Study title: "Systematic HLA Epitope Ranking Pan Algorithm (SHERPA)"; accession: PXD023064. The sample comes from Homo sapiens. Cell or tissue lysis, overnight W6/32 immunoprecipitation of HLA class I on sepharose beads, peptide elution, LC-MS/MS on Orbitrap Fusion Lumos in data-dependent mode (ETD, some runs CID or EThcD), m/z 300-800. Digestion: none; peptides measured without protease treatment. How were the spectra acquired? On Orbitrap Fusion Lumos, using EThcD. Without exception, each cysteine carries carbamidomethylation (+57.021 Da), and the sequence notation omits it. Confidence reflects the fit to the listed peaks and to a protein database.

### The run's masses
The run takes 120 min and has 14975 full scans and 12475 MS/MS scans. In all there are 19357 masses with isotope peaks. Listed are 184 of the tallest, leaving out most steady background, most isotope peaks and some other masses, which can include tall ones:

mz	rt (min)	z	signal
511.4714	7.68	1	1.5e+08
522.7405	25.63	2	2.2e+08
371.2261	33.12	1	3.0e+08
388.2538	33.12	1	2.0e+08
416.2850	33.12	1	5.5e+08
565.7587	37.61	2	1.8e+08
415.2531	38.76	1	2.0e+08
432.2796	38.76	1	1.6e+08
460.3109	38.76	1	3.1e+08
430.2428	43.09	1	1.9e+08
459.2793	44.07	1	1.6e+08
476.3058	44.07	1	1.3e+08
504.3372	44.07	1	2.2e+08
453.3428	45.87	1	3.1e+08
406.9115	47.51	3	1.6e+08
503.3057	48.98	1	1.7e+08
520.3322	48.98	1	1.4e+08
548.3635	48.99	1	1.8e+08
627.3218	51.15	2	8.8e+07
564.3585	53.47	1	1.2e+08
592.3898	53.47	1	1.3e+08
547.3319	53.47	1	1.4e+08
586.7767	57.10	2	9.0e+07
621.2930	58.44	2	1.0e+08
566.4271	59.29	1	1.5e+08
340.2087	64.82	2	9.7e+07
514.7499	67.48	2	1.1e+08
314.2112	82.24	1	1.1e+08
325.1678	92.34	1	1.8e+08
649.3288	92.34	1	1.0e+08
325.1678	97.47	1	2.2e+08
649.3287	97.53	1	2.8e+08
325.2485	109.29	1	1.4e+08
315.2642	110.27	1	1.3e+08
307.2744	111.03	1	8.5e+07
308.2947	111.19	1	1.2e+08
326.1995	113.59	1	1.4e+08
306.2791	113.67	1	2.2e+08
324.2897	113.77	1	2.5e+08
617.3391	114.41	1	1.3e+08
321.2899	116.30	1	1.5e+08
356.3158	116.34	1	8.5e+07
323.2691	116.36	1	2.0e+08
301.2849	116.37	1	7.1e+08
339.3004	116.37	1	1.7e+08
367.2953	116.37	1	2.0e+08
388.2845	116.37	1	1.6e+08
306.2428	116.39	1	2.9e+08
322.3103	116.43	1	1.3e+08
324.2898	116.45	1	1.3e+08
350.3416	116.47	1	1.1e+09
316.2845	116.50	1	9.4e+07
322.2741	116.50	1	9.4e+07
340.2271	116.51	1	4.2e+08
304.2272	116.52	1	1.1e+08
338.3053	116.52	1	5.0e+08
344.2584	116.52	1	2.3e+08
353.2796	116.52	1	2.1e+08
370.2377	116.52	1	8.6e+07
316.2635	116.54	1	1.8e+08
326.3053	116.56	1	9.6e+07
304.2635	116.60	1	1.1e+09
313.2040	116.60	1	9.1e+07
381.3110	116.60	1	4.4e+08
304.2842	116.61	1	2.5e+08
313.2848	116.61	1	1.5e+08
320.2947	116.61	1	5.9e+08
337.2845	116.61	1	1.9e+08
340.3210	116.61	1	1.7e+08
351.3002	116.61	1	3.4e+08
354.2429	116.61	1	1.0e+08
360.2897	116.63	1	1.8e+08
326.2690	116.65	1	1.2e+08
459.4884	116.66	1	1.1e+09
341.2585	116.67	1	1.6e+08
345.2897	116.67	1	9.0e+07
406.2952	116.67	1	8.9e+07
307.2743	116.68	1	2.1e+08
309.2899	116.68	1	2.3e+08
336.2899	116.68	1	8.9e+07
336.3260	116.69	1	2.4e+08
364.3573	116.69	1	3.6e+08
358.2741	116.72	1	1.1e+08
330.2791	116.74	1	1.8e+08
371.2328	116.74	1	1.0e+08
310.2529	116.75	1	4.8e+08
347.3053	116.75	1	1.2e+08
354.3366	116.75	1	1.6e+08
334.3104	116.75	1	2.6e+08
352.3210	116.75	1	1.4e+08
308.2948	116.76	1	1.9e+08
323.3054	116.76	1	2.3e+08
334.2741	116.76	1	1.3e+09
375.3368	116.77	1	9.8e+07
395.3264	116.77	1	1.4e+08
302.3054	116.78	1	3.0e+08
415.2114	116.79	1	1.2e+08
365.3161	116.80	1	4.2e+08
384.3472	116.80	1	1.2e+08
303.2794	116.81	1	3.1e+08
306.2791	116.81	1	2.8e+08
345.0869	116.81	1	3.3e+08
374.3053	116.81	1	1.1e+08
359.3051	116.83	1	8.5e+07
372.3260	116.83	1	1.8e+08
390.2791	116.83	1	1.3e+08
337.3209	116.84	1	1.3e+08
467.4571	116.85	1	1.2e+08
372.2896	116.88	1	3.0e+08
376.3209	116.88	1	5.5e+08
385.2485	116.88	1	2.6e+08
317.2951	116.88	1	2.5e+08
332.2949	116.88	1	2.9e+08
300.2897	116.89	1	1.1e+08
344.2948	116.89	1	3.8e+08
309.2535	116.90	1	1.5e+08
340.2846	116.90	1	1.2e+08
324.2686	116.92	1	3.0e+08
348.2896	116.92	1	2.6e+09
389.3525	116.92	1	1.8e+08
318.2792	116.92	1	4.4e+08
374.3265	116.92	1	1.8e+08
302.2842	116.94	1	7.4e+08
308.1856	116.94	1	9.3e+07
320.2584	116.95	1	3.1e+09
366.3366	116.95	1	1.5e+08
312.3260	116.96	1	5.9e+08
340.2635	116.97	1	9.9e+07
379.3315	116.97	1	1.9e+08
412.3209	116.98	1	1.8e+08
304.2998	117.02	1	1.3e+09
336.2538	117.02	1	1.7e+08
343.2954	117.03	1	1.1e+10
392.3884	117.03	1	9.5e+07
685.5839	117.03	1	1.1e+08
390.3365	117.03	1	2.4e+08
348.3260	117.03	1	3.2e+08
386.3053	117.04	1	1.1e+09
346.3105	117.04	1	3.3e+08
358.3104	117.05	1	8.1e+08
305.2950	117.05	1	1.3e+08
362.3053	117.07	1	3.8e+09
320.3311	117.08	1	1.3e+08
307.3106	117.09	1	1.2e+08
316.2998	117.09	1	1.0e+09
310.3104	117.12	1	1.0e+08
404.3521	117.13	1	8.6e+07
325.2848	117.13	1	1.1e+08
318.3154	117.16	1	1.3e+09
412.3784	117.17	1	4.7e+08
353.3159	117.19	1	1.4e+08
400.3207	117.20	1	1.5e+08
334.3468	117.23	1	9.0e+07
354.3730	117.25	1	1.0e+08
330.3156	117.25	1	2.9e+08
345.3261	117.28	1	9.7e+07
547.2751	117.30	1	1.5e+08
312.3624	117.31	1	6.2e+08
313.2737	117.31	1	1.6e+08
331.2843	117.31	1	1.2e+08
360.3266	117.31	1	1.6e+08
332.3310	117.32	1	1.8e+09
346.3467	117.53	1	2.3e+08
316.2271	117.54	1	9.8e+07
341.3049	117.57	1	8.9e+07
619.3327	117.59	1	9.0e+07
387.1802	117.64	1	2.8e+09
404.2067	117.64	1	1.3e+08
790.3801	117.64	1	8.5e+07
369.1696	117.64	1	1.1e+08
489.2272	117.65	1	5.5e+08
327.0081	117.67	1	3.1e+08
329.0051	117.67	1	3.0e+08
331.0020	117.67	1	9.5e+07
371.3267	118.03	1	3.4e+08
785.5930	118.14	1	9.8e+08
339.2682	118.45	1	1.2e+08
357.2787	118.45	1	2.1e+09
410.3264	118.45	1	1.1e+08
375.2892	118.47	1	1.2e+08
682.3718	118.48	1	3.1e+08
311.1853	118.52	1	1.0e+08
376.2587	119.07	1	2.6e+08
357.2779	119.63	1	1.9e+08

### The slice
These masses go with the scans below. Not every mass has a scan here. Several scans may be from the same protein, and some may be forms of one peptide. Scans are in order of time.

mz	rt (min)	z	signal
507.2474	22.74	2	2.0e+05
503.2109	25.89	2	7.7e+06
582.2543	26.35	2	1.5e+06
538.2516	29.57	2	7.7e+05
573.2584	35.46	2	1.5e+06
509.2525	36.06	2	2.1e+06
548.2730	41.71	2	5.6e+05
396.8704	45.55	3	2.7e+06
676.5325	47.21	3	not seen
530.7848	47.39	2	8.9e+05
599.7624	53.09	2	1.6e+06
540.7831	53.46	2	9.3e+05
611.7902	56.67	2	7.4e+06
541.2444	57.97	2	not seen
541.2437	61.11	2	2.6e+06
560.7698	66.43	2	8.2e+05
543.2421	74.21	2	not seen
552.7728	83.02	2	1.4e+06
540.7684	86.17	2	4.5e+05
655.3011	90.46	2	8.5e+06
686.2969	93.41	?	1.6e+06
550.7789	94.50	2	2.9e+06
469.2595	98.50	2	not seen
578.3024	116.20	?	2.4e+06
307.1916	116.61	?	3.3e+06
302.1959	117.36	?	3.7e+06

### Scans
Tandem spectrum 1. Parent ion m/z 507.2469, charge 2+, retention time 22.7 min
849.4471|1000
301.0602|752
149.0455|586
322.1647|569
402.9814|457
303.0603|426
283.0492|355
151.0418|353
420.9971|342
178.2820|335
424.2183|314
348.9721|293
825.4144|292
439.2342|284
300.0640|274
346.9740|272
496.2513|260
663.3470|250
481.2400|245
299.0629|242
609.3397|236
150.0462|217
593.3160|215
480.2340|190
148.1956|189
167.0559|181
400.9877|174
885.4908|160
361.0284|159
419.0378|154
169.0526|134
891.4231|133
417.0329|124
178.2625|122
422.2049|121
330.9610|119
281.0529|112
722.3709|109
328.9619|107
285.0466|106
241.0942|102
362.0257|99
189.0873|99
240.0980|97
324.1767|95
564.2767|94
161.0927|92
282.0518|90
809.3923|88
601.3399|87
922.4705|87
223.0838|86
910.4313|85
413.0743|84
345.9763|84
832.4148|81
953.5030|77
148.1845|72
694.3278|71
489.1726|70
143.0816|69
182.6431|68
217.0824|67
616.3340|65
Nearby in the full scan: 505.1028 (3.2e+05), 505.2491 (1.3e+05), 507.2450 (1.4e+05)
Sequences that fit:
- STSEIGTRY: 99%
Protein: Zinc finger protein 106 (ZNF106, Q9H2Y7)
Ions assigned: a(2) = 161.0927; b(2) = 189.0873; z(2) = 322.1647; y(3)-NH3 = 422.2049; z(3)+H = 424.2183; y(3) = 439.2342; z(4) = 480.2340; z(4)+H = 481.2400; y(4) = 496.2513; z(5) = 593.3160; y(5) = 609.3397; z(6) = 722.3709; z(7) = 809.3923; y(7) = 825.4144; b(8) = 832.4148; c(8) = 849.4471; z(8) = 910.4313

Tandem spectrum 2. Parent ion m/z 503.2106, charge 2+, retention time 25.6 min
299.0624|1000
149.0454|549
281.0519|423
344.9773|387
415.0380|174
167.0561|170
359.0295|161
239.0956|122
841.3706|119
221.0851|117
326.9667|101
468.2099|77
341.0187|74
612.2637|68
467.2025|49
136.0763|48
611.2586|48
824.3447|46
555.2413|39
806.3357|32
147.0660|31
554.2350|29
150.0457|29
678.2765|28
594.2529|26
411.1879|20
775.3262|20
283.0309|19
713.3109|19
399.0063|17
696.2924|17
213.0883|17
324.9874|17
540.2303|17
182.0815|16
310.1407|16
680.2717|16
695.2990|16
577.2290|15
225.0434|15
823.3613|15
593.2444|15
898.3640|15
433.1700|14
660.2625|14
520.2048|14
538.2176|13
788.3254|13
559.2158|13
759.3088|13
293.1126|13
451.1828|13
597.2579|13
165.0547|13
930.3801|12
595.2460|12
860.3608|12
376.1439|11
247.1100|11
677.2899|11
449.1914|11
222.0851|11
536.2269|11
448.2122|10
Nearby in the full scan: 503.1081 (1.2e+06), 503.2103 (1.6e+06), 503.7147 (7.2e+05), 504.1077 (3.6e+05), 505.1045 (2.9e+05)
Sequences that fit:
- ETYGSGTQY: 99%
Protein: Vacuolar protein-sorting-associated protein 36 (VPS36, Q86VN1)
Ions assigned: immonium Y = 136.0763; y(1) = 182.0815; b(2)-H2O = 213.0883; y(2)-NH3 = 293.1126; y(2) = 310.1407; y(3) = 411.1879; b(4)-H2O = 433.1700; b(4) = 451.1828; c(4)-H = 467.2025; y(4) = 468.2099; b(5)-H2O = 520.2048; b(5) = 538.2176; z(5)+H = 540.2303; c(5)-H = 554.2350; y(5) = 555.2413; b(6)-H2O = 577.2290; y(6)-H2O = 594.2529; c(6)-H = 611.2586; y(6) = 612.2637; b(7)-H2O = 678.2765; c(7) = 713.3109; z(7) = 759.3088; y(7) = 775.3262; b(8)-H2O = 806.3357; b(8) = 824.3447; c(8) = 841.3706; z(8) = 860.3608

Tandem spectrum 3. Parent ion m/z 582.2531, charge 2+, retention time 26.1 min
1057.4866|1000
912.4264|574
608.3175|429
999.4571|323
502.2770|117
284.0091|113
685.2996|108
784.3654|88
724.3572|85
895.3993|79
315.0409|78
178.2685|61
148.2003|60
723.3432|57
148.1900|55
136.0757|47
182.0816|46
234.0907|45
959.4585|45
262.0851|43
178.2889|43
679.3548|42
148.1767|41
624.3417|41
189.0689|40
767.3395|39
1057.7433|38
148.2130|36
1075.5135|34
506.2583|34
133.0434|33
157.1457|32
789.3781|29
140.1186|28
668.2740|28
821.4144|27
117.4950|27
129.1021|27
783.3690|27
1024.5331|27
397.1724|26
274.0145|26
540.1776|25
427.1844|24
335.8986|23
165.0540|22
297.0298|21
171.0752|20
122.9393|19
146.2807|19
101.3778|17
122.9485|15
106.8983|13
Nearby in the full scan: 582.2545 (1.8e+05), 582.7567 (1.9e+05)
Sequences that fit:
- CTYDKVQSY: 99%
Protein: Kelch-like protein 23 (KLHL23, Q8NBE8)
Ions assigned: a(1) = 133.0434; immonium Y = 136.0757; y(1) = 182.0816; a(2) = 234.0907; b(2) = 262.0851; y(3) = 397.1724; int(YDKV) = 506.2583; b(4) = 540.1776; z(5) = 608.3175; y(5) = 624.3417; b(5) = 668.2740; c(5) = 685.2996; z(6) = 723.3432; z(6)+H = 724.3572; b(6) = 767.3395; c(6) = 784.3654; b(7) = 895.3993; c(7) = 912.4264; c(8) = 999.4571

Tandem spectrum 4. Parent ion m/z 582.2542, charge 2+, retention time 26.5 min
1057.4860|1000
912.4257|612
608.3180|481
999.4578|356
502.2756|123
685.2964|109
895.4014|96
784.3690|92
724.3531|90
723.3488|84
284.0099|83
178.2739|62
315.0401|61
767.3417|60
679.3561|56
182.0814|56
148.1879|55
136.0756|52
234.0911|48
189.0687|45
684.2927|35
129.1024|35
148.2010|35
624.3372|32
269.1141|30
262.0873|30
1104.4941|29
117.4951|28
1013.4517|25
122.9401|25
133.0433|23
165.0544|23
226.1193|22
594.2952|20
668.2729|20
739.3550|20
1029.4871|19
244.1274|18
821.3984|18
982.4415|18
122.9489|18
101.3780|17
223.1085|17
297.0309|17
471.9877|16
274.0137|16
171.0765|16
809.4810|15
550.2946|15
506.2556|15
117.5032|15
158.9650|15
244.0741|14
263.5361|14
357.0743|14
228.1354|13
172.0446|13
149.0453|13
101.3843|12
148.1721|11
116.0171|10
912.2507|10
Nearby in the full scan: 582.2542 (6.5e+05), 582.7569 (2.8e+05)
The same precursor as scan 3 and at about the same time. The peaks in common include that scan's c(5), c(6), c(7), c(8), y(1), y(5), z(5) and z(6).
Sequences that fit:
- CTYDKVQSY: 99%
Protein: Kelch-like protein 23 (KLHL23, Q8NBE8)
Ions assigned: a(1) = 133.0433; immonium Y = 136.0756; y(1) = 182.0814; int(VQ) = 228.1354; a(2) = 234.0911; b(2)-H2O = 244.0741; b(2) = 262.0873; y(2) = 269.1141; z(5) = 608.3180; y(5) = 624.3372; b(5) = 668.2729; c(5)-H = 684.2927; c(5) = 685.2964; z(6) = 723.3488; z(6)+H = 724.3531; b(6) = 767.3417; c(6) = 784.3690; b(7) = 895.4014; c(7) = 912.4257; b(8) = 982.4415; c(8) = 999.4578

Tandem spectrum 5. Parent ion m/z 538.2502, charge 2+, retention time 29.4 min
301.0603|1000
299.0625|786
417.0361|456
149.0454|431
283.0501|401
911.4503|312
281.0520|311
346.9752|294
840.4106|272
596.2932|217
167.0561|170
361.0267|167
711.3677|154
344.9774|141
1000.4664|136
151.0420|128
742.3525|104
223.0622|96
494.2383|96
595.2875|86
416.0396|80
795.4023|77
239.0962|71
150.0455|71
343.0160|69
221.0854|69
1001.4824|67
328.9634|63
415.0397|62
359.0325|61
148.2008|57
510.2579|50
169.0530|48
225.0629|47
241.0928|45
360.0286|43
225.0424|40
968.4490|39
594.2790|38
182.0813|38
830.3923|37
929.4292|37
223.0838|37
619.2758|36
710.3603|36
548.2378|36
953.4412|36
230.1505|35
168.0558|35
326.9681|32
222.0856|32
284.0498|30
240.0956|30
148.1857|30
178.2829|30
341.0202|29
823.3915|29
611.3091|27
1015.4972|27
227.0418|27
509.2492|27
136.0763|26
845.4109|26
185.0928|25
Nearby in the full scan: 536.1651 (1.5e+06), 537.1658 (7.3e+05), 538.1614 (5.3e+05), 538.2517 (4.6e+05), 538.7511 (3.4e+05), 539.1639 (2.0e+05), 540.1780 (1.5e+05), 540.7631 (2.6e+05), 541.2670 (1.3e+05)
Sequences that fit:
- ETSFTKEAY: 99%
Protein: Translationally-controlled tumor protein (TPT1, P13693) (or a close relative)
Ions assigned: immonium Y = 136.0763; y(1) = 182.0813; z(4) = 494.2383; y(4) = 510.2579; b(5)-H2O = 548.2378; y(5)-NH3 = 594.2790; z(5) = 595.2875; z(5)+H = 596.2932; y(5) = 611.3091; c(6)-H = 710.3603; c(6) = 711.3677; z(6) = 742.3525; b(7) = 823.3915; z(7)+H = 830.3923; c(7) = 840.4106; y(7) = 845.4109; c(8) = 911.4503; y(8)-NH3 = 929.4292

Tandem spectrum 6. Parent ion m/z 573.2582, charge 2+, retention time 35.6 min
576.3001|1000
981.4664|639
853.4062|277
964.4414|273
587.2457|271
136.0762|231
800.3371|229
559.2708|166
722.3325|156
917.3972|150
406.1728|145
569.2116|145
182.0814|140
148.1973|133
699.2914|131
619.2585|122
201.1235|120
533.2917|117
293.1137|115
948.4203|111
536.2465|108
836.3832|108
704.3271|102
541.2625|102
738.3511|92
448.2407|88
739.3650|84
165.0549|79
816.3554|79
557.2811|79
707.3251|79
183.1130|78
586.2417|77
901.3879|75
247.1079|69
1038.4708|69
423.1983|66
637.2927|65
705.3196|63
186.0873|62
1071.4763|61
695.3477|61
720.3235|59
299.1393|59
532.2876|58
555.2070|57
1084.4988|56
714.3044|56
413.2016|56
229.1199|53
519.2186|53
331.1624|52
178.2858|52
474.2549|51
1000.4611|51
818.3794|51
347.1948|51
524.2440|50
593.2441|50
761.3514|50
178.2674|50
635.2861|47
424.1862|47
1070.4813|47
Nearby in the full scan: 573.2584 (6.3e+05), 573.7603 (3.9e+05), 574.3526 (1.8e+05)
Sequences that fit:
- EVTTQYGGQY: 99%
Protein: Acylamino-acid-releasing enzyme (APEH, P13798)
Ions assigned: immonium Y = 136.0762; y(1) = 182.0814; int(GQ) = 186.0873; a(2) = 201.1235; b(2) = 229.1199; y(2)-NH3 = 293.1137; int(TTQ) = 331.1624; c(3) = 347.1948; y(4)-H2O = 406.1728; b(4)-H2O = 413.2016; y(4) = 424.1862; c(4) = 448.2407; b(5)-H2O = 541.2625; b(5) = 559.2708; c(5) = 576.3001; y(5) = 587.2457; z(6) = 699.2914; b(6)-H2O = 704.3271; b(6)-NH3 = 705.3196; b(6) = 722.3325; c(6) = 739.3650; b(7)-H2O = 761.3514; z(7) = 800.3371; y(7) = 816.3554; b(8)-H2O = 818.3794; b(8) = 836.3832; c(8) = 853.4062; z(8) = 901.3879; y(8) = 917.3972; b(9) = 964.4414; c(9) = 981.4664; z(9) = 1000.4611

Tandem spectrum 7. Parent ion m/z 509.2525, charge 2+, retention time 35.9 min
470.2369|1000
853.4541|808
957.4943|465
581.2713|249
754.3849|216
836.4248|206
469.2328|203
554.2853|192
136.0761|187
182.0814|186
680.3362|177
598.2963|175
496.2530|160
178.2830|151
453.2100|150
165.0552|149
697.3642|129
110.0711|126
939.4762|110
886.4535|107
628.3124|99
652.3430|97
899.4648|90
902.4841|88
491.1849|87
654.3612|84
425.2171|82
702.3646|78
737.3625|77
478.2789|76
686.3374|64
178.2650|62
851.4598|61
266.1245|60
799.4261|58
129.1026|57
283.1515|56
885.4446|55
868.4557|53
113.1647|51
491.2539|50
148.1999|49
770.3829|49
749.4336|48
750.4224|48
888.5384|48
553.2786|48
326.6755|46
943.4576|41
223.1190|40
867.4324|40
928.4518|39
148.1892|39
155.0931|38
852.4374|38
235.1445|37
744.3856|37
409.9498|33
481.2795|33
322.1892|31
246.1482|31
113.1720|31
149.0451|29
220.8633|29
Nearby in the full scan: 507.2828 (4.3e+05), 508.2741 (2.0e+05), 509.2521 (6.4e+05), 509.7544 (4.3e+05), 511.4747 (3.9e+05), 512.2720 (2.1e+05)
Sequences that fit:
- DSIHQVGVY: 99%
Protein: Disco-interacting protein 2 homolog B (DIP2B, Q9P265) (or a close relative)
Ions assigned: immonium H = 110.0711; immonium Y = 136.0761; y(1) = 182.0814; int(HQ) = 266.1245; a(4) = 425.2171; b(4) = 453.2100; c(4) = 470.2369; int(IHQV) = 478.2789; b(5) = 581.2713; c(5) = 598.2963; a(6) = 652.3430; b(6) = 680.3362; z(6) = 686.3374; c(6) = 697.3642; y(6) = 702.3646; b(7) = 737.3625; c(7) = 754.3849; z(7) = 799.4261; b(8) = 836.4248; c(8) = 853.4541; y(8)-NH3 = 885.4446; z(8) = 886.4535; y(8) = 902.4841

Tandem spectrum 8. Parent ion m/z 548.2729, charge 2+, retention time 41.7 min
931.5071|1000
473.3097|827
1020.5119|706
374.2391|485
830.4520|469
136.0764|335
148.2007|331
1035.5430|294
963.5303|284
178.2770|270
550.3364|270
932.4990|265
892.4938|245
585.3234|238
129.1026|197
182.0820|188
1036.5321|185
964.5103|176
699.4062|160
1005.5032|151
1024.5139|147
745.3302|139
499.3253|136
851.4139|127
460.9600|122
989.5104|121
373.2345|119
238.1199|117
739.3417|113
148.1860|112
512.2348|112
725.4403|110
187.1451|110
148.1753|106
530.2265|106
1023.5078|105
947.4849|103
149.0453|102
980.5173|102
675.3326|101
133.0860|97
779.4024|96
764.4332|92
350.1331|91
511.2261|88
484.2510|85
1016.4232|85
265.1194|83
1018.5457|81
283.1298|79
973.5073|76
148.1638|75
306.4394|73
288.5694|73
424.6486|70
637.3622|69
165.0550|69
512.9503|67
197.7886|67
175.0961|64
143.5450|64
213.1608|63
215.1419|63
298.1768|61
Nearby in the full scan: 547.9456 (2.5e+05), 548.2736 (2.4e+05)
Sequences that fit:
- EVKVEPMTY: 99%
Protein: Kinetochore-associated protein DSN1 homolog (DSN1, Q9H410)
Ions assigned: immonium Y = 136.0764; y(1) = 182.0820; y(2)-H2O = 265.1194; y(2) = 283.1298; c(3)-H = 373.2345; c(3) = 374.2391; c(4) = 473.3097; y(4) = 511.2261; b(5) = 585.3234; c(6) = 699.4062; y(6) = 739.3417; c(7) = 830.4520; z(7) = 851.4139; c(8) = 931.5071

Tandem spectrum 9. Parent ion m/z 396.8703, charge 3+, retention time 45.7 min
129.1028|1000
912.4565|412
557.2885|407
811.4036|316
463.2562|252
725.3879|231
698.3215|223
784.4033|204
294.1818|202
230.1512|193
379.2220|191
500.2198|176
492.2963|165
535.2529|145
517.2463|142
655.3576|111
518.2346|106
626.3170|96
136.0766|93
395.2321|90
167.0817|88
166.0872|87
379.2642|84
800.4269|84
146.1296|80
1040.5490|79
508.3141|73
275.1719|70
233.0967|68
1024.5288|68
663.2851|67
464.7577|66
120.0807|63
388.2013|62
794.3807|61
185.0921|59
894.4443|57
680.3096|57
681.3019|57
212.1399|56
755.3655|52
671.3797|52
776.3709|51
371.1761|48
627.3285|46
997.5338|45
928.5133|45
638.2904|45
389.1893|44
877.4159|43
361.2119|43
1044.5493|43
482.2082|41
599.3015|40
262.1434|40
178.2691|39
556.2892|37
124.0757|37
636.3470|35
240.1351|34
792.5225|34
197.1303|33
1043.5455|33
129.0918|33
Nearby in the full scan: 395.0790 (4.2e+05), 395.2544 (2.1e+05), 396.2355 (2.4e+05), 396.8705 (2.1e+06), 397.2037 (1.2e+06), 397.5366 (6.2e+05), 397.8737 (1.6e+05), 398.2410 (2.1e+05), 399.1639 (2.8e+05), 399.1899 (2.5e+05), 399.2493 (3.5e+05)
Sequences that fit:
- EMKEYITKF: 99%
Protein: Kinetochore-associated protein DSN1 homolog (DSN1, Q9H410)
Ions assigned: immonium F = 120.0807; immonium Y = 136.0766; y(1) = 166.0872; int(TK-H2O) = 212.1399; int(TK) = 230.1512; a(2) = 233.0967; y(2) = 294.1818; b(3)-H2O = 371.1761; b(3) = 389.1893; y(3) = 395.2321; y(7)++ = 464.7577; z(4) = 492.2963; b(4)-H2O = 500.2198; y(4) = 508.3141; b(4) = 518.2346; c(4) = 535.2529; z(5) = 655.3576; b(5)-H2O = 663.2851; y(5) = 671.3797; b(5) = 681.3019; c(5) = 698.3215; b(6)-H2O = 776.3709; z(6) = 784.4033; b(6) = 794.3807; y(6) = 800.4269; c(6) = 811.4036; b(7)-H2O = 877.4159; c(7) = 912.4565; y(7) = 928.5133; c(8) = 1040.5490; z(8) = 1043.5455; z(8)+H = 1044.5493

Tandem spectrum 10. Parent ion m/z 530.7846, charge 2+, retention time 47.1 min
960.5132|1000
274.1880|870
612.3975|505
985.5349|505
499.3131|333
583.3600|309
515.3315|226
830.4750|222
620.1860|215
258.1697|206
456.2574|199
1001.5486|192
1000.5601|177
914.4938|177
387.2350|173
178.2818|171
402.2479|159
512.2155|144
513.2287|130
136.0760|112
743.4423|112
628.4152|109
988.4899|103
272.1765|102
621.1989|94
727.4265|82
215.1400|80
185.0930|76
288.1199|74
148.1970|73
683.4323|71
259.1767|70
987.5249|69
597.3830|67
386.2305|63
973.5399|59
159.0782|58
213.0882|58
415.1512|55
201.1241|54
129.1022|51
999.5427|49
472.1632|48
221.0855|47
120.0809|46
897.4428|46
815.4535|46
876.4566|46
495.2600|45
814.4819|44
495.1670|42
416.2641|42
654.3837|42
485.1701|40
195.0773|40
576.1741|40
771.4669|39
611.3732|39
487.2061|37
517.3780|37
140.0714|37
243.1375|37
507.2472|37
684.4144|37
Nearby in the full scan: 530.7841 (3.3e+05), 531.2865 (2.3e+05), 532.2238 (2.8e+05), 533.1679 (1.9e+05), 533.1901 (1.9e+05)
Sequences that fit:
- ETSDILQRV: 99%
Protein: Inhibitor of nuclear factor kappa-B kinase subunit epsilon (IKBKE, Q14164)
Ions assigned: b(2)-H2O = 213.0882; z(2) = 258.1697; z(2)+H = 259.1767; y(2) = 274.1880; z(3) = 386.2305; z(3)+H = 387.2350; y(3) = 402.2479; b(4)-H2O = 415.1512; z(4) = 499.3131; y(4) = 515.3315; z(5) = 612.3975; y(5) = 628.4152; z(6) = 727.4265; y(6) = 743.4423; y(7) = 830.4750; y(8)-NH3 = 914.4938; c(8) = 960.5132

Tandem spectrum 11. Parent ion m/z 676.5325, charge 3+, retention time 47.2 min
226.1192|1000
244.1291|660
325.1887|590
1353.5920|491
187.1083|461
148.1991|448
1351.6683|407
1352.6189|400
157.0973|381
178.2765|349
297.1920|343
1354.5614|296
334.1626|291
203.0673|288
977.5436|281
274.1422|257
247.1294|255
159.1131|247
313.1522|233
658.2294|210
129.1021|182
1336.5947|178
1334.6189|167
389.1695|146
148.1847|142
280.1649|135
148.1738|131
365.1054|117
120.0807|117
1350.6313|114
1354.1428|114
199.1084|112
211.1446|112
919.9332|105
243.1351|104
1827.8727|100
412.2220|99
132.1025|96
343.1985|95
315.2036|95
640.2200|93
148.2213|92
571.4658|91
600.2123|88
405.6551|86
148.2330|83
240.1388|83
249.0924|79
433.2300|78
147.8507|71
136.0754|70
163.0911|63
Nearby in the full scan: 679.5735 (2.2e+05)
Sequences that fit: no peptide assigned

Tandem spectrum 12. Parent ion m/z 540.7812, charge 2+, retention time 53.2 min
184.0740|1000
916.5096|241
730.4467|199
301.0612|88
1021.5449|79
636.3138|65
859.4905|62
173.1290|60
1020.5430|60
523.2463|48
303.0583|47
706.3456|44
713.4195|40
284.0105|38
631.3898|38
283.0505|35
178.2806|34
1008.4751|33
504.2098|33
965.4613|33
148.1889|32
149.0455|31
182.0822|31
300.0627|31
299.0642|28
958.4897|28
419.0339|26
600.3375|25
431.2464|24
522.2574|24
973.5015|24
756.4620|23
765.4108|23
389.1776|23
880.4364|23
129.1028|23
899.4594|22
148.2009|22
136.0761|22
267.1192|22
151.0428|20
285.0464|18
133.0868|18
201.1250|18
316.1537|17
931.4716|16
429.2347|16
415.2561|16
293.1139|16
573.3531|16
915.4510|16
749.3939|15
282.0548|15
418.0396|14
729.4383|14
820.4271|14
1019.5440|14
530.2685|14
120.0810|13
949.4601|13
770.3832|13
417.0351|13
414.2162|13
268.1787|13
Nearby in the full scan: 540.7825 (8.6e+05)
Sequences that fit:
- SIDLKGVEGY: 99%
Protein: Transcription elongation factor SPT6 (SUPT6H, Q7KZ85)
Ions assigned: immonium Y = 136.0761; a(2) = 173.1290; y(1) = 182.0822; b(2) = 201.1250; b(3) = 316.1537; b(4) = 429.2347; c(5)-H = 573.3531; c(6) = 631.3898; z(6) = 636.3138; b(7) = 713.4195; c(7)-H = 729.4383; c(7) = 730.4467; z(7) = 749.3939; y(7) = 765.4108; c(8) = 859.4905; y(8) = 880.4364; c(9) = 916.5096

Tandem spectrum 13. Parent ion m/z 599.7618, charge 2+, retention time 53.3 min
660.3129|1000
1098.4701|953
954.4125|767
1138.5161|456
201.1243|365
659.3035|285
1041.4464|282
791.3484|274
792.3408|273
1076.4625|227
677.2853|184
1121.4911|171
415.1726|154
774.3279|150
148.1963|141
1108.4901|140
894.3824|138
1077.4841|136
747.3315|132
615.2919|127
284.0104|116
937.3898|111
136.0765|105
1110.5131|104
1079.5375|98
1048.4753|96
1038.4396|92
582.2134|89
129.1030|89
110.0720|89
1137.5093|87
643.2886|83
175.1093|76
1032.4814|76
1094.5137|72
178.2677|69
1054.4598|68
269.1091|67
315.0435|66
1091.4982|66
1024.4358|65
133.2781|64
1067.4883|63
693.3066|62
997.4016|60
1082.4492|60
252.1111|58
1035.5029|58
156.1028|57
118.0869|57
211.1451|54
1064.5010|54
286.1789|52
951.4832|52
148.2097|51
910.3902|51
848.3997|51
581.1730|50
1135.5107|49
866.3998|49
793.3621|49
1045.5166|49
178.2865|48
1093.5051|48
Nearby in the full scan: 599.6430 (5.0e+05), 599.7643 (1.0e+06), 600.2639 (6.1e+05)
Sequences that fit:
- DIYNHMYSGV: 99%
Protein: F-box only protein 11 (FBXO11, Q86XK2)
Ions assigned: immonium H = 110.0720; y(1) = 118.0869; immonium Y = 136.0765; y(2) = 175.1093; a(2) = 201.1243; int(NH) = 252.1111; int(HM) = 269.1091; int(YNH) = 415.1726; a(5) = 615.2919; b(5) = 643.2886; c(5)-H = 659.3035; c(5) = 660.3129; z(6) = 677.2853; y(6) = 693.3066; b(6) = 774.3279; c(6) = 791.3484; z(7)+H = 792.3408; b(7) = 937.3898; c(7) = 954.4125; b(8) = 1024.4358; c(8) = 1041.4464; z(9) = 1067.4883; c(9) = 1098.4701

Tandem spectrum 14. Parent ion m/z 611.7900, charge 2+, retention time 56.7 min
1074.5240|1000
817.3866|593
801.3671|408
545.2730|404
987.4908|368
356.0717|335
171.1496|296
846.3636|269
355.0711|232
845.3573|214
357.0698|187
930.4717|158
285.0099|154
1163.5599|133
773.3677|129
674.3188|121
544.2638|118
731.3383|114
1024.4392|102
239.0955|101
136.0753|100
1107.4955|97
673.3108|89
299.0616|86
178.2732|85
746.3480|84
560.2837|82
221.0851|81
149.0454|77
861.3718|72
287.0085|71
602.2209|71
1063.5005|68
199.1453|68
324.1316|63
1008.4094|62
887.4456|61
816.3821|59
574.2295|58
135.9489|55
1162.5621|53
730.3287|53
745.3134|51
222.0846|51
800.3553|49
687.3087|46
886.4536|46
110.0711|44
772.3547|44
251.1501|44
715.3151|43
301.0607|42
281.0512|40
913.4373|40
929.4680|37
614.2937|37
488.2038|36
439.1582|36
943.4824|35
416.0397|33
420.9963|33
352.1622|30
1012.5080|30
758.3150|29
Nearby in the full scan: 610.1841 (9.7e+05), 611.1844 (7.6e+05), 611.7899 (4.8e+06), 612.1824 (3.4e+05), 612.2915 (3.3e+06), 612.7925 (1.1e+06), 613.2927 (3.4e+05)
Sequences that fit:
- VVYDGEHLGSF: 99%
Protein: Thiosulfate sulfurtransferase (TST, Q16762)
Ions assigned: immonium H = 110.0711; immonium Y = 136.0753; a(2) = 171.1496; b(2) = 199.1453; int(HL) = 251.1501; int(GEH) = 324.1316; int(DGEH) = 439.1582; z(5) = 544.2638; z(5)+H = 545.2730; y(5) = 560.2837; z(6) = 673.3108; z(6)+H = 674.3188; z(7) = 730.3287; z(7)+H = 731.3383; y(7) = 746.3480; b(7) = 800.3553; c(7)-H = 816.3821; c(7) = 817.3866; z(8) = 845.3573; z(8)+H = 846.3636; y(8) = 861.3718; b(8) = 913.4373; c(8)-H = 929.4680; c(8) = 930.4717; c(9) = 987.4908; z(9) = 1008.4094; y(9) = 1024.4392; c(10) = 1074.5240; z(10) = 1107.4955

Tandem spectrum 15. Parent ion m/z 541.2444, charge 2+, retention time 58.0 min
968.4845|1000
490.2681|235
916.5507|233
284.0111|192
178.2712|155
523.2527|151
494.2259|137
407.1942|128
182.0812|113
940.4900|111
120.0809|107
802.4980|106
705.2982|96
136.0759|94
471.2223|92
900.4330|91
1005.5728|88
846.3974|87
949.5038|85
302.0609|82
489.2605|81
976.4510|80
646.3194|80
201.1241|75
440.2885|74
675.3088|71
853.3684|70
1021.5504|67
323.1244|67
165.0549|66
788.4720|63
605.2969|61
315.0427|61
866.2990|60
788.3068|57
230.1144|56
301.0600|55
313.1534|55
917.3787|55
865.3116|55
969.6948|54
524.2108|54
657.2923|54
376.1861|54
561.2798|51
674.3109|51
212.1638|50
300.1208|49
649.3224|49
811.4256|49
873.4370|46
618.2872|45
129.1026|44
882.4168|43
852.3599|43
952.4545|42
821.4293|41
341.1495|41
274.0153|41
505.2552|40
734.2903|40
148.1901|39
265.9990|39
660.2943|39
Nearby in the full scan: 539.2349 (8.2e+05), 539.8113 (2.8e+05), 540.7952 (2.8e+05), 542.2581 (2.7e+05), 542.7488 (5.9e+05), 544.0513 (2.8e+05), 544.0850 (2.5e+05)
Sequences that fit:
- EVFPDSPGAY: 99%
Protein: DNA polymerase delta subunit 3 (POLD3, Q15054)
Ions assigned: immonium F = 120.0809; immonium Y = 136.0759; y(1) = 182.0812; a(2) = 201.1241; int(PDS) = 300.1208; int(SPGA) = 313.1534; b(3) = 376.1861; y(4) = 407.1942; c(4)-H = 489.2605; c(4) = 490.2681; y(5) = 494.2259; c(5) = 605.2969; b(6)-H2O = 657.2923; b(6) = 675.3088; c(8) = 846.3974; y(8) = 853.3684; b(9)-H2O = 882.4168; y(9) = 952.4545

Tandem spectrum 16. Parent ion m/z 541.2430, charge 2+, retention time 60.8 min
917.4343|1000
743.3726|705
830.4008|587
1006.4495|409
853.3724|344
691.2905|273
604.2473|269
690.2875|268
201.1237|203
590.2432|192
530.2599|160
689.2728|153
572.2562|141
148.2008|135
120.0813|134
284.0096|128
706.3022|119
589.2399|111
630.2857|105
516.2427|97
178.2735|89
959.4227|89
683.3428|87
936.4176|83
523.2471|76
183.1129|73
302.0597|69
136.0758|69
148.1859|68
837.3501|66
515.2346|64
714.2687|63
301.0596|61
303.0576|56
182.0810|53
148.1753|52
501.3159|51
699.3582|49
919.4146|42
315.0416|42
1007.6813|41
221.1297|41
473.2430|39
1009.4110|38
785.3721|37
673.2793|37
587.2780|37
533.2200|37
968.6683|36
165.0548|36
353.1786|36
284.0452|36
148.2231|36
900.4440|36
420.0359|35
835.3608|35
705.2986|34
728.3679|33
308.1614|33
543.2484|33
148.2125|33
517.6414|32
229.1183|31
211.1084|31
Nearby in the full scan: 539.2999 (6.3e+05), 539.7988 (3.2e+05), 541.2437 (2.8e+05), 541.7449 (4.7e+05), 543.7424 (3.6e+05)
Sequences that fit:
- EVFPDSPGAY: 95%
Protein: DNA polymerase delta subunit 3 (POLD3, Q15054)
Ions assigned: immonium F = 120.0813; immonium Y = 136.0758; y(1) = 182.0810; a(2) = 201.1237; b(2)-H2O = 211.1084; b(2) = 229.1183; b(4) = 473.2430; z(7) = 690.2875; z(7)+H = 691.2905; y(7) = 706.3022; y(8)-H2O = 835.3608; z(8) = 837.3501; y(8) = 853.3724; c(9) = 917.4343; z(9) = 936.4176

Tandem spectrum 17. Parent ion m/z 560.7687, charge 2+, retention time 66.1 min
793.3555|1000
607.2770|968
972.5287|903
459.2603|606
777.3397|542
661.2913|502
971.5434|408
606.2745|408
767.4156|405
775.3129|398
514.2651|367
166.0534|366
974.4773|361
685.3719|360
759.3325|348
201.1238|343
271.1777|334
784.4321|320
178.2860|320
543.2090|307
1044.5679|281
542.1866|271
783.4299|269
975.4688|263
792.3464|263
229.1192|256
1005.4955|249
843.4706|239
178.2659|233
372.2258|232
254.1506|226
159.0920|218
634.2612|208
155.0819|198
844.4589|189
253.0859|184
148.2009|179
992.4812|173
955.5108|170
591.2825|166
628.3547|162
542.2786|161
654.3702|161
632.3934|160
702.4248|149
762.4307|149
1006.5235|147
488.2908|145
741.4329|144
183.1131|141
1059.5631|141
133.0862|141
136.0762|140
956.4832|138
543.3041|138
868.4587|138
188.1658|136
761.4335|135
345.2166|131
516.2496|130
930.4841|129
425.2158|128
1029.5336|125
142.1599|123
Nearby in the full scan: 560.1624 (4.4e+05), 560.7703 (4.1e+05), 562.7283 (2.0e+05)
Sequences that fit:
- EVVWPGVTSM[+15.9949]: 99%
Protein: Cyclin-dependent kinase 2 (CDK2, P24941)
Ions assigned: immonium W = 159.0920; y(1) = 166.0534; a(2) = 201.1238; b(2) = 229.1192; y(2) = 253.0859; int(PGV) = 254.1506; c(3) = 345.2166; b(4) = 514.2651; y(6) = 607.2770; c(5) = 628.3547; c(6) = 685.3719; b(7) = 767.4156; z(7) = 777.3397; c(7)-H = 783.4299; c(7) = 784.4321; y(7) = 793.3555; b(8) = 868.4587; c(9) = 972.5287; z(9) = 975.4688

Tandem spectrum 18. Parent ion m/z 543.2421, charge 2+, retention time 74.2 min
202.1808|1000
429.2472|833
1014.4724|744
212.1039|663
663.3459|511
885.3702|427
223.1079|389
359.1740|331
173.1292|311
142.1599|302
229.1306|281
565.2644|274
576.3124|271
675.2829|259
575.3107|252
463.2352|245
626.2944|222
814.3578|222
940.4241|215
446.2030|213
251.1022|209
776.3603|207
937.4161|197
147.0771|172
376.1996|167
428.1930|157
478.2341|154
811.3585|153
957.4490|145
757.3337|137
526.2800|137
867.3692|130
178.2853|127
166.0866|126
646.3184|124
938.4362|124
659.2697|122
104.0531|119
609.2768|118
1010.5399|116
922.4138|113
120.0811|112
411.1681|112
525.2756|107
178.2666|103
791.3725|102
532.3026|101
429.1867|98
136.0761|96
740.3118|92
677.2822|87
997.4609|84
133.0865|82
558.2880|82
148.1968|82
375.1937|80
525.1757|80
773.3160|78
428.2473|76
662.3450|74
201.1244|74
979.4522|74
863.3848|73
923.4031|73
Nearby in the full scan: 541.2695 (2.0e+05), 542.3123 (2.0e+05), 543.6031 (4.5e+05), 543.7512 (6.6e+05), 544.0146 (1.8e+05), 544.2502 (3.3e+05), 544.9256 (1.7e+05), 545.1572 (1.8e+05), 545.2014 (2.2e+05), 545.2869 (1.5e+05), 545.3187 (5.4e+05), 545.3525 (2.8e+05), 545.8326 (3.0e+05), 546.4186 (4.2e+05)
Sequences that fit:
- ETVMSEVSGF: 99%
Protein: Bystin (BYSL, Q13895)
Ions assigned: immonium M = 104.0531; immonium F = 120.0811; c(1) = 147.0771; y(1) = 166.0866; y(2) = 223.1079; c(4) = 478.2341; c(5) = 565.2644; b(6)-H2O = 659.2697; b(6) = 677.2822; z(7) = 740.3118; b(8) = 863.3848; y(9)-H2O = 938.4362; z(9) = 940.4241

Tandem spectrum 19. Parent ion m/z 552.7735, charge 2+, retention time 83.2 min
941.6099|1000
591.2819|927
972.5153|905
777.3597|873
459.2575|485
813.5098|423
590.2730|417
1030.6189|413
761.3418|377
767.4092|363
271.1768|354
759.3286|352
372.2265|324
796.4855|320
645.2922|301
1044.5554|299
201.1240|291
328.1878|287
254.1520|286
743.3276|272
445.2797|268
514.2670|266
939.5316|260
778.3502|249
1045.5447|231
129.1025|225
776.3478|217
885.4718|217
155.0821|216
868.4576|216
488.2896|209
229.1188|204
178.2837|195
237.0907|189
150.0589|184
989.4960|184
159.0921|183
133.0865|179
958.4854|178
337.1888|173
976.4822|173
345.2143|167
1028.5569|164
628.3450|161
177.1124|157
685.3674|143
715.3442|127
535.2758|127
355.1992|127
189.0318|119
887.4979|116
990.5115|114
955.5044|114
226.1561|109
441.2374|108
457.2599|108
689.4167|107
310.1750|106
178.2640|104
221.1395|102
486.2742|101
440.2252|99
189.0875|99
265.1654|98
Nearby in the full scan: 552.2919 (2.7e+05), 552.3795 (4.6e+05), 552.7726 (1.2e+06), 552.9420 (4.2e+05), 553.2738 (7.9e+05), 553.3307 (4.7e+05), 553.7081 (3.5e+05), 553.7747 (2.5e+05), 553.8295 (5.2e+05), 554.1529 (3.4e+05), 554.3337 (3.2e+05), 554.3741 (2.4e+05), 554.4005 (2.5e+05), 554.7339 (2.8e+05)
Compared with scan 17, the neutral mass is about 15.99 Da lighter. The peaks in common include that scan's b(2), b(4), b(7), b(8), c(3), c(5), c(6) and c(9). Moved by the same mass: scan 17's y(1) to 150.0589, y(2) to 237.0907, y(6) to 591.2819, y(7) to 777.3597, z(7) to 761.3418.
Sequences that fit:
- EVVWPGVTSM: 99%
Protein: Cyclin-dependent kinase 2 (CDK2, P24941)
Ions assigned: y(1) = 150.0589; immonium W = 159.0921; a(2) = 201.1240; b(2) = 229.1188; y(2) = 237.0907; int(PGV) = 254.1520; b(3)-H2O = 310.1750; b(3) = 328.1878; c(3) = 345.2143; int(PGVT) = 355.1992; a(4) = 486.2742; b(4) = 514.2670; y(6) = 591.2819; c(5) = 628.3450; c(6) = 685.3674; z(7) = 761.3418; b(7) = 767.4092; y(7) = 777.3597; b(8) = 868.4576; c(9) = 972.5153

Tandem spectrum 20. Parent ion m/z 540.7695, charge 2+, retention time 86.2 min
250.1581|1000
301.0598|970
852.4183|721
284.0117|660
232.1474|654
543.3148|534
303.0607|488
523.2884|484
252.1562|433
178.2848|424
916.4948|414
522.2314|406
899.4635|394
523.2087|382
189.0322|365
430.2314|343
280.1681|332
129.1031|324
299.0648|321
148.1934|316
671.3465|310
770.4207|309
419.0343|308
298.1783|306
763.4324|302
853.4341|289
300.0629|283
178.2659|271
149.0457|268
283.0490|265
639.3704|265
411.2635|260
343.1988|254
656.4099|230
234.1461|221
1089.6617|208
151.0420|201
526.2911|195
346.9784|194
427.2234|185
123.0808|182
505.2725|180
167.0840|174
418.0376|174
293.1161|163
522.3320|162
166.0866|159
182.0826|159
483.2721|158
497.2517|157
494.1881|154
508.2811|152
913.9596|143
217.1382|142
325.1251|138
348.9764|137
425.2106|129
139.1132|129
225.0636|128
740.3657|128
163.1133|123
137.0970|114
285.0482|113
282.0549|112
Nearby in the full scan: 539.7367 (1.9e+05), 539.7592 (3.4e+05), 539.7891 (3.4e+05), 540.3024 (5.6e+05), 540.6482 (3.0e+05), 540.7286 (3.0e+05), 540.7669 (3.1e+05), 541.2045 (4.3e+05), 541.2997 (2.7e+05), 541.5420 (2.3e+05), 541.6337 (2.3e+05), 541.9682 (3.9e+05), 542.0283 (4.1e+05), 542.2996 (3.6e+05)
Sequences that fit:
- EVPSILMEY: 99%
Protein: Mitochondrial intermediate peptidase (MIPEP, Q99797)
Ions assigned: y(1) = 182.0826; y(2)-H2O = 293.1161; a(3) = 298.1783; c(3) = 343.1988; int(PSIL) = 411.2635; c(4) = 430.2314; b(5)-H2O = 508.2811; b(5) = 526.2911; c(5) = 543.3148; b(6) = 639.3704; c(6) = 656.4099; int(PSILME) = 671.3465; b(7) = 770.4207; y(7) = 852.4183; b(8) = 899.4635; c(8) = 916.4948

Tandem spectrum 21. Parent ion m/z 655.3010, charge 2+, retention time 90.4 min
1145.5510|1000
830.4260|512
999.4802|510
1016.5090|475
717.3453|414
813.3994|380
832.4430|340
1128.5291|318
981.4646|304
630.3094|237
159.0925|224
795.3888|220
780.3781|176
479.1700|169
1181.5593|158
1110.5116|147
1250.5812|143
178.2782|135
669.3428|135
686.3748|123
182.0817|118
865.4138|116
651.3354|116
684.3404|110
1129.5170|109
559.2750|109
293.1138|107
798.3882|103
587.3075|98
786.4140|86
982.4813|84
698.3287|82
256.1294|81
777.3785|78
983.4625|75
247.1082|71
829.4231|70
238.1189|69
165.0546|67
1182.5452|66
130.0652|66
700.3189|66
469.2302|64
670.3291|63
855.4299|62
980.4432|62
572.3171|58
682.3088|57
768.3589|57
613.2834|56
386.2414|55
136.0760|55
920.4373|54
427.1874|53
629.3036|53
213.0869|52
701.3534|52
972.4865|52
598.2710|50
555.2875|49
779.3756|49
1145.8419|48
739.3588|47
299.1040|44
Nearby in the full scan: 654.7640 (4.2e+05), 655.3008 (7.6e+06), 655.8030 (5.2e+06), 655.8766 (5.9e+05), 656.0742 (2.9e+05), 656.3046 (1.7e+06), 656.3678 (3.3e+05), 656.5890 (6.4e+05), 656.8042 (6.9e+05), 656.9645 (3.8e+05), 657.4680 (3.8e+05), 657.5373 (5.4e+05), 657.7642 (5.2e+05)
Sequences that fit:
- ETVDPASLWEY: 99%
Protein: Fascin (FSCN1, Q16658)
Ions assigned: immonium Y = 136.0760; immonium W = 159.0925; y(1) = 182.0817; b(2)-H2O = 213.0869; int(PAS-H2O) = 238.1189; int(PAS) = 256.1294; y(2)-H2O = 293.1138; b(4)-H2O = 427.1874; c(5) = 559.2750; b(6) = 613.2834; c(6)-H = 629.3036; c(6) = 630.3094; b(7)-H2O = 682.3088; int(PASLWE) = 684.3404; b(7) = 700.3189; c(7) = 717.3453; y(6) = 768.3589; b(8)-H2O = 795.3888; b(8) = 813.3994; c(8)-H = 829.4231; c(8) = 830.4260; y(7) = 865.4138; y(8) = 980.4432; b(9)-H2O = 981.4646; b(9) = 999.4802; c(9) = 1016.5090; b(10)-H2O = 1110.5116; b(10) = 1128.5291; c(10) = 1145.5510

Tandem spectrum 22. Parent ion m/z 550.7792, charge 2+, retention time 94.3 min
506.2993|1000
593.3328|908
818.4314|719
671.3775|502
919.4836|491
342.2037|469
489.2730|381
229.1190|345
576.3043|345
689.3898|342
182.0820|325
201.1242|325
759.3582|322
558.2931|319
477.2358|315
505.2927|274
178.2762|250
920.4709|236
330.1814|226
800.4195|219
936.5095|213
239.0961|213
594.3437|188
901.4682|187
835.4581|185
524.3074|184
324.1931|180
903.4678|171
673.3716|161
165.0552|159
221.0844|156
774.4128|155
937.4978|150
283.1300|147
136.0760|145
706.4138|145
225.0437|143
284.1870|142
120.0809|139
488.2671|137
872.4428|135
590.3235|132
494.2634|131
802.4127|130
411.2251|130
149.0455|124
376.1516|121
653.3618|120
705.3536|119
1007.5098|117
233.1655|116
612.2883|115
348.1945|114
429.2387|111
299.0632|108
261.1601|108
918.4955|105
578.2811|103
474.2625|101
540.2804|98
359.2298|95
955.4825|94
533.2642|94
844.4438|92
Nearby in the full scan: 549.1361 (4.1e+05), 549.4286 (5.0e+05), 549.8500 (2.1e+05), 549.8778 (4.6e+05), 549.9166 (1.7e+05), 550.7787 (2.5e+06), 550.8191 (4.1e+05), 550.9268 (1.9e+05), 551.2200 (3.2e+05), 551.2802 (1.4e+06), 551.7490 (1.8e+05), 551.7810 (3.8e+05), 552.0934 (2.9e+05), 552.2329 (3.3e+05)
Sequences that fit:
- EVIFSLETY: 99%
Protein: Asparagine synthetase [glutamine-hydrolyzing] (ASNS, P08243)
Ions assigned: immonium F = 120.0809; immonium Y = 136.0760; y(1) = 182.0820; a(2) = 201.1242; b(2) = 229.1190; int(IF-CO) = 233.1655; int(IF) = 261.1601; y(2) = 283.1300; b(3)-H2O = 324.1931; int(IFS-H2O) = 330.1814; b(3) = 342.2037; int(IFS) = 348.1945; c(3) = 359.2298; int(FSLE) = 477.2358; b(4) = 489.2730; c(4)-H = 505.2927; c(4) = 506.2993; b(5)-H2O = 558.2931; b(5) = 576.3043; c(5) = 593.3328; y(5) = 612.2883; b(6)-H2O = 671.3775; b(6) = 689.3898; c(6) = 706.4138; y(6) = 759.3582; b(7)-H2O = 800.4195; b(7) = 818.4314; c(7) = 835.4581; y(7) = 872.4428; b(8)-H2O = 901.4682; b(8) = 919.4836; c(8) = 936.5095

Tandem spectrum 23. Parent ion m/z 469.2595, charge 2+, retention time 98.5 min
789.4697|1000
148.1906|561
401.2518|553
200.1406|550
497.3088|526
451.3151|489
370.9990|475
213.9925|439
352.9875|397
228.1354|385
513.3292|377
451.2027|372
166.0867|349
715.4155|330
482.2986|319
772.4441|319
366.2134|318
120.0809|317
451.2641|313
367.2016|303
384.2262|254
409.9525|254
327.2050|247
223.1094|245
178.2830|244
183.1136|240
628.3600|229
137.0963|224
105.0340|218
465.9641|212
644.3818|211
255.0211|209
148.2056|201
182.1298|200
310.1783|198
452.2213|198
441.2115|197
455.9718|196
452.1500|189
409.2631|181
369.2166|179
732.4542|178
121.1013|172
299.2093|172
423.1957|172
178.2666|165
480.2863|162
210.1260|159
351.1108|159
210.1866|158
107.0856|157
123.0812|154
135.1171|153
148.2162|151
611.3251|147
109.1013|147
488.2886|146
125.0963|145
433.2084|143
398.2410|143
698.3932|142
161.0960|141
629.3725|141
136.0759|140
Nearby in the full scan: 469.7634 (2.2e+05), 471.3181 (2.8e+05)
Sequences that fit:
- QVVGIFAGF: 99%
Protein: E3 ubiquitin-protein ligase RNF144A (RNF144A, P50876)
Ions assigned: immonium F = 120.0809; y(1) = 166.0867; a(2) = 200.1406; b(2)-H2O = 210.1260; y(2) = 223.1094; b(2) = 228.1354; a(3) = 299.2093; b(3)-NH3 = 310.1783; b(3) = 327.2050; b(4)-H2O = 366.2134; b(4)-NH3 = 367.2016; b(4) = 384.2262; c(4) = 401.2518; y(4) = 441.2115; b(5)-NH3 = 480.2863; b(5) = 497.3088; c(5)-H = 513.3292; y(6) = 611.3251; b(6) = 644.3818; b(7)-NH3 = 698.3932; b(7) = 715.4155; c(7) = 732.4542; b(8) = 772.4441; c(8) = 789.4697

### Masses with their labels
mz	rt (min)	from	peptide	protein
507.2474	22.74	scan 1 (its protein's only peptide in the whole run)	STSEIGTRY	ZNF106 (rests on one peptide)
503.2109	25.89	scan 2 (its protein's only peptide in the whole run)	ETYGSGTQY	VPS36 (rests on one peptide)
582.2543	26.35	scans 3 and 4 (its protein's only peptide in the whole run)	CTYDKVQSY	KLHL23 (rests on one peptide)
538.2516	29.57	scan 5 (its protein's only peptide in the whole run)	ETSFTKEAY	TPT1 (or a close relative) (rests on one peptide)
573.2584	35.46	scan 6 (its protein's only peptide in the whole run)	EVTTQYGGQY	APEH (rests on one peptide)
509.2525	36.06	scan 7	DSIHQVGVY	DIP2B (or a close relative)
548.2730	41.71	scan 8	EVKVEPMTY	DSN1
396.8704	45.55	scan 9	EMKEYITKF	DSN1
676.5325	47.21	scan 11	not assigned	-
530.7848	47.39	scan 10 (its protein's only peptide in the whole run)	ETSDILQRV	IKBKE (rests on one peptide)
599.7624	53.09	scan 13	DIYNHMYSGV	FBXO11
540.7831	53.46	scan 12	SIDLKGVEGY	SUPT6H
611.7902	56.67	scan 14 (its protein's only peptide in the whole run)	VVYDGEHLGSF	TST (rests on one peptide)
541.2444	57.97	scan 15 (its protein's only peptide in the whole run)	EVFPDSPGAY	POLD3 (rests on one peptide)
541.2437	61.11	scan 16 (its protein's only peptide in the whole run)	EVFPDSPGAY	POLD3 (rests on one peptide)
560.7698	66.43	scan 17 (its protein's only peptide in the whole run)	EVVWPGVTSM[+15.9949]	CDK2 (rests on one peptide)
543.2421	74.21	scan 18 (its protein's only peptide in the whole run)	ETVMSEVSGF	BYSL (rests on one peptide)
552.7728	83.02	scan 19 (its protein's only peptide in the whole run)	EVVWPGVTSM	CDK2 (rests on one peptide)
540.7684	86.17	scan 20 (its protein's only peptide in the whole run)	EVPSILMEY	MIPEP (rests on one peptide)
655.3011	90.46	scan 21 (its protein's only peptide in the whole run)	ETVDPASLWEY	FSCN1 (rests on one peptide)
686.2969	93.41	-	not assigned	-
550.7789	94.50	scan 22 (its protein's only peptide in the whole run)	EVIFSLETY	ASNS (rests on one peptide)
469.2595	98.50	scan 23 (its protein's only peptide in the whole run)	QVVGIFAGF	RNF144A (rests on one peptide)
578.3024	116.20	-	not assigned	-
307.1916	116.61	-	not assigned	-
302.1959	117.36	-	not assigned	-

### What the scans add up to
- Scans 8 and 9: 2 peptides of Kinetochore-associated protein DSN1 homolog (DSN1, Q9H410). These scans cover residues 210-218 and 251-259 of its 356 residues.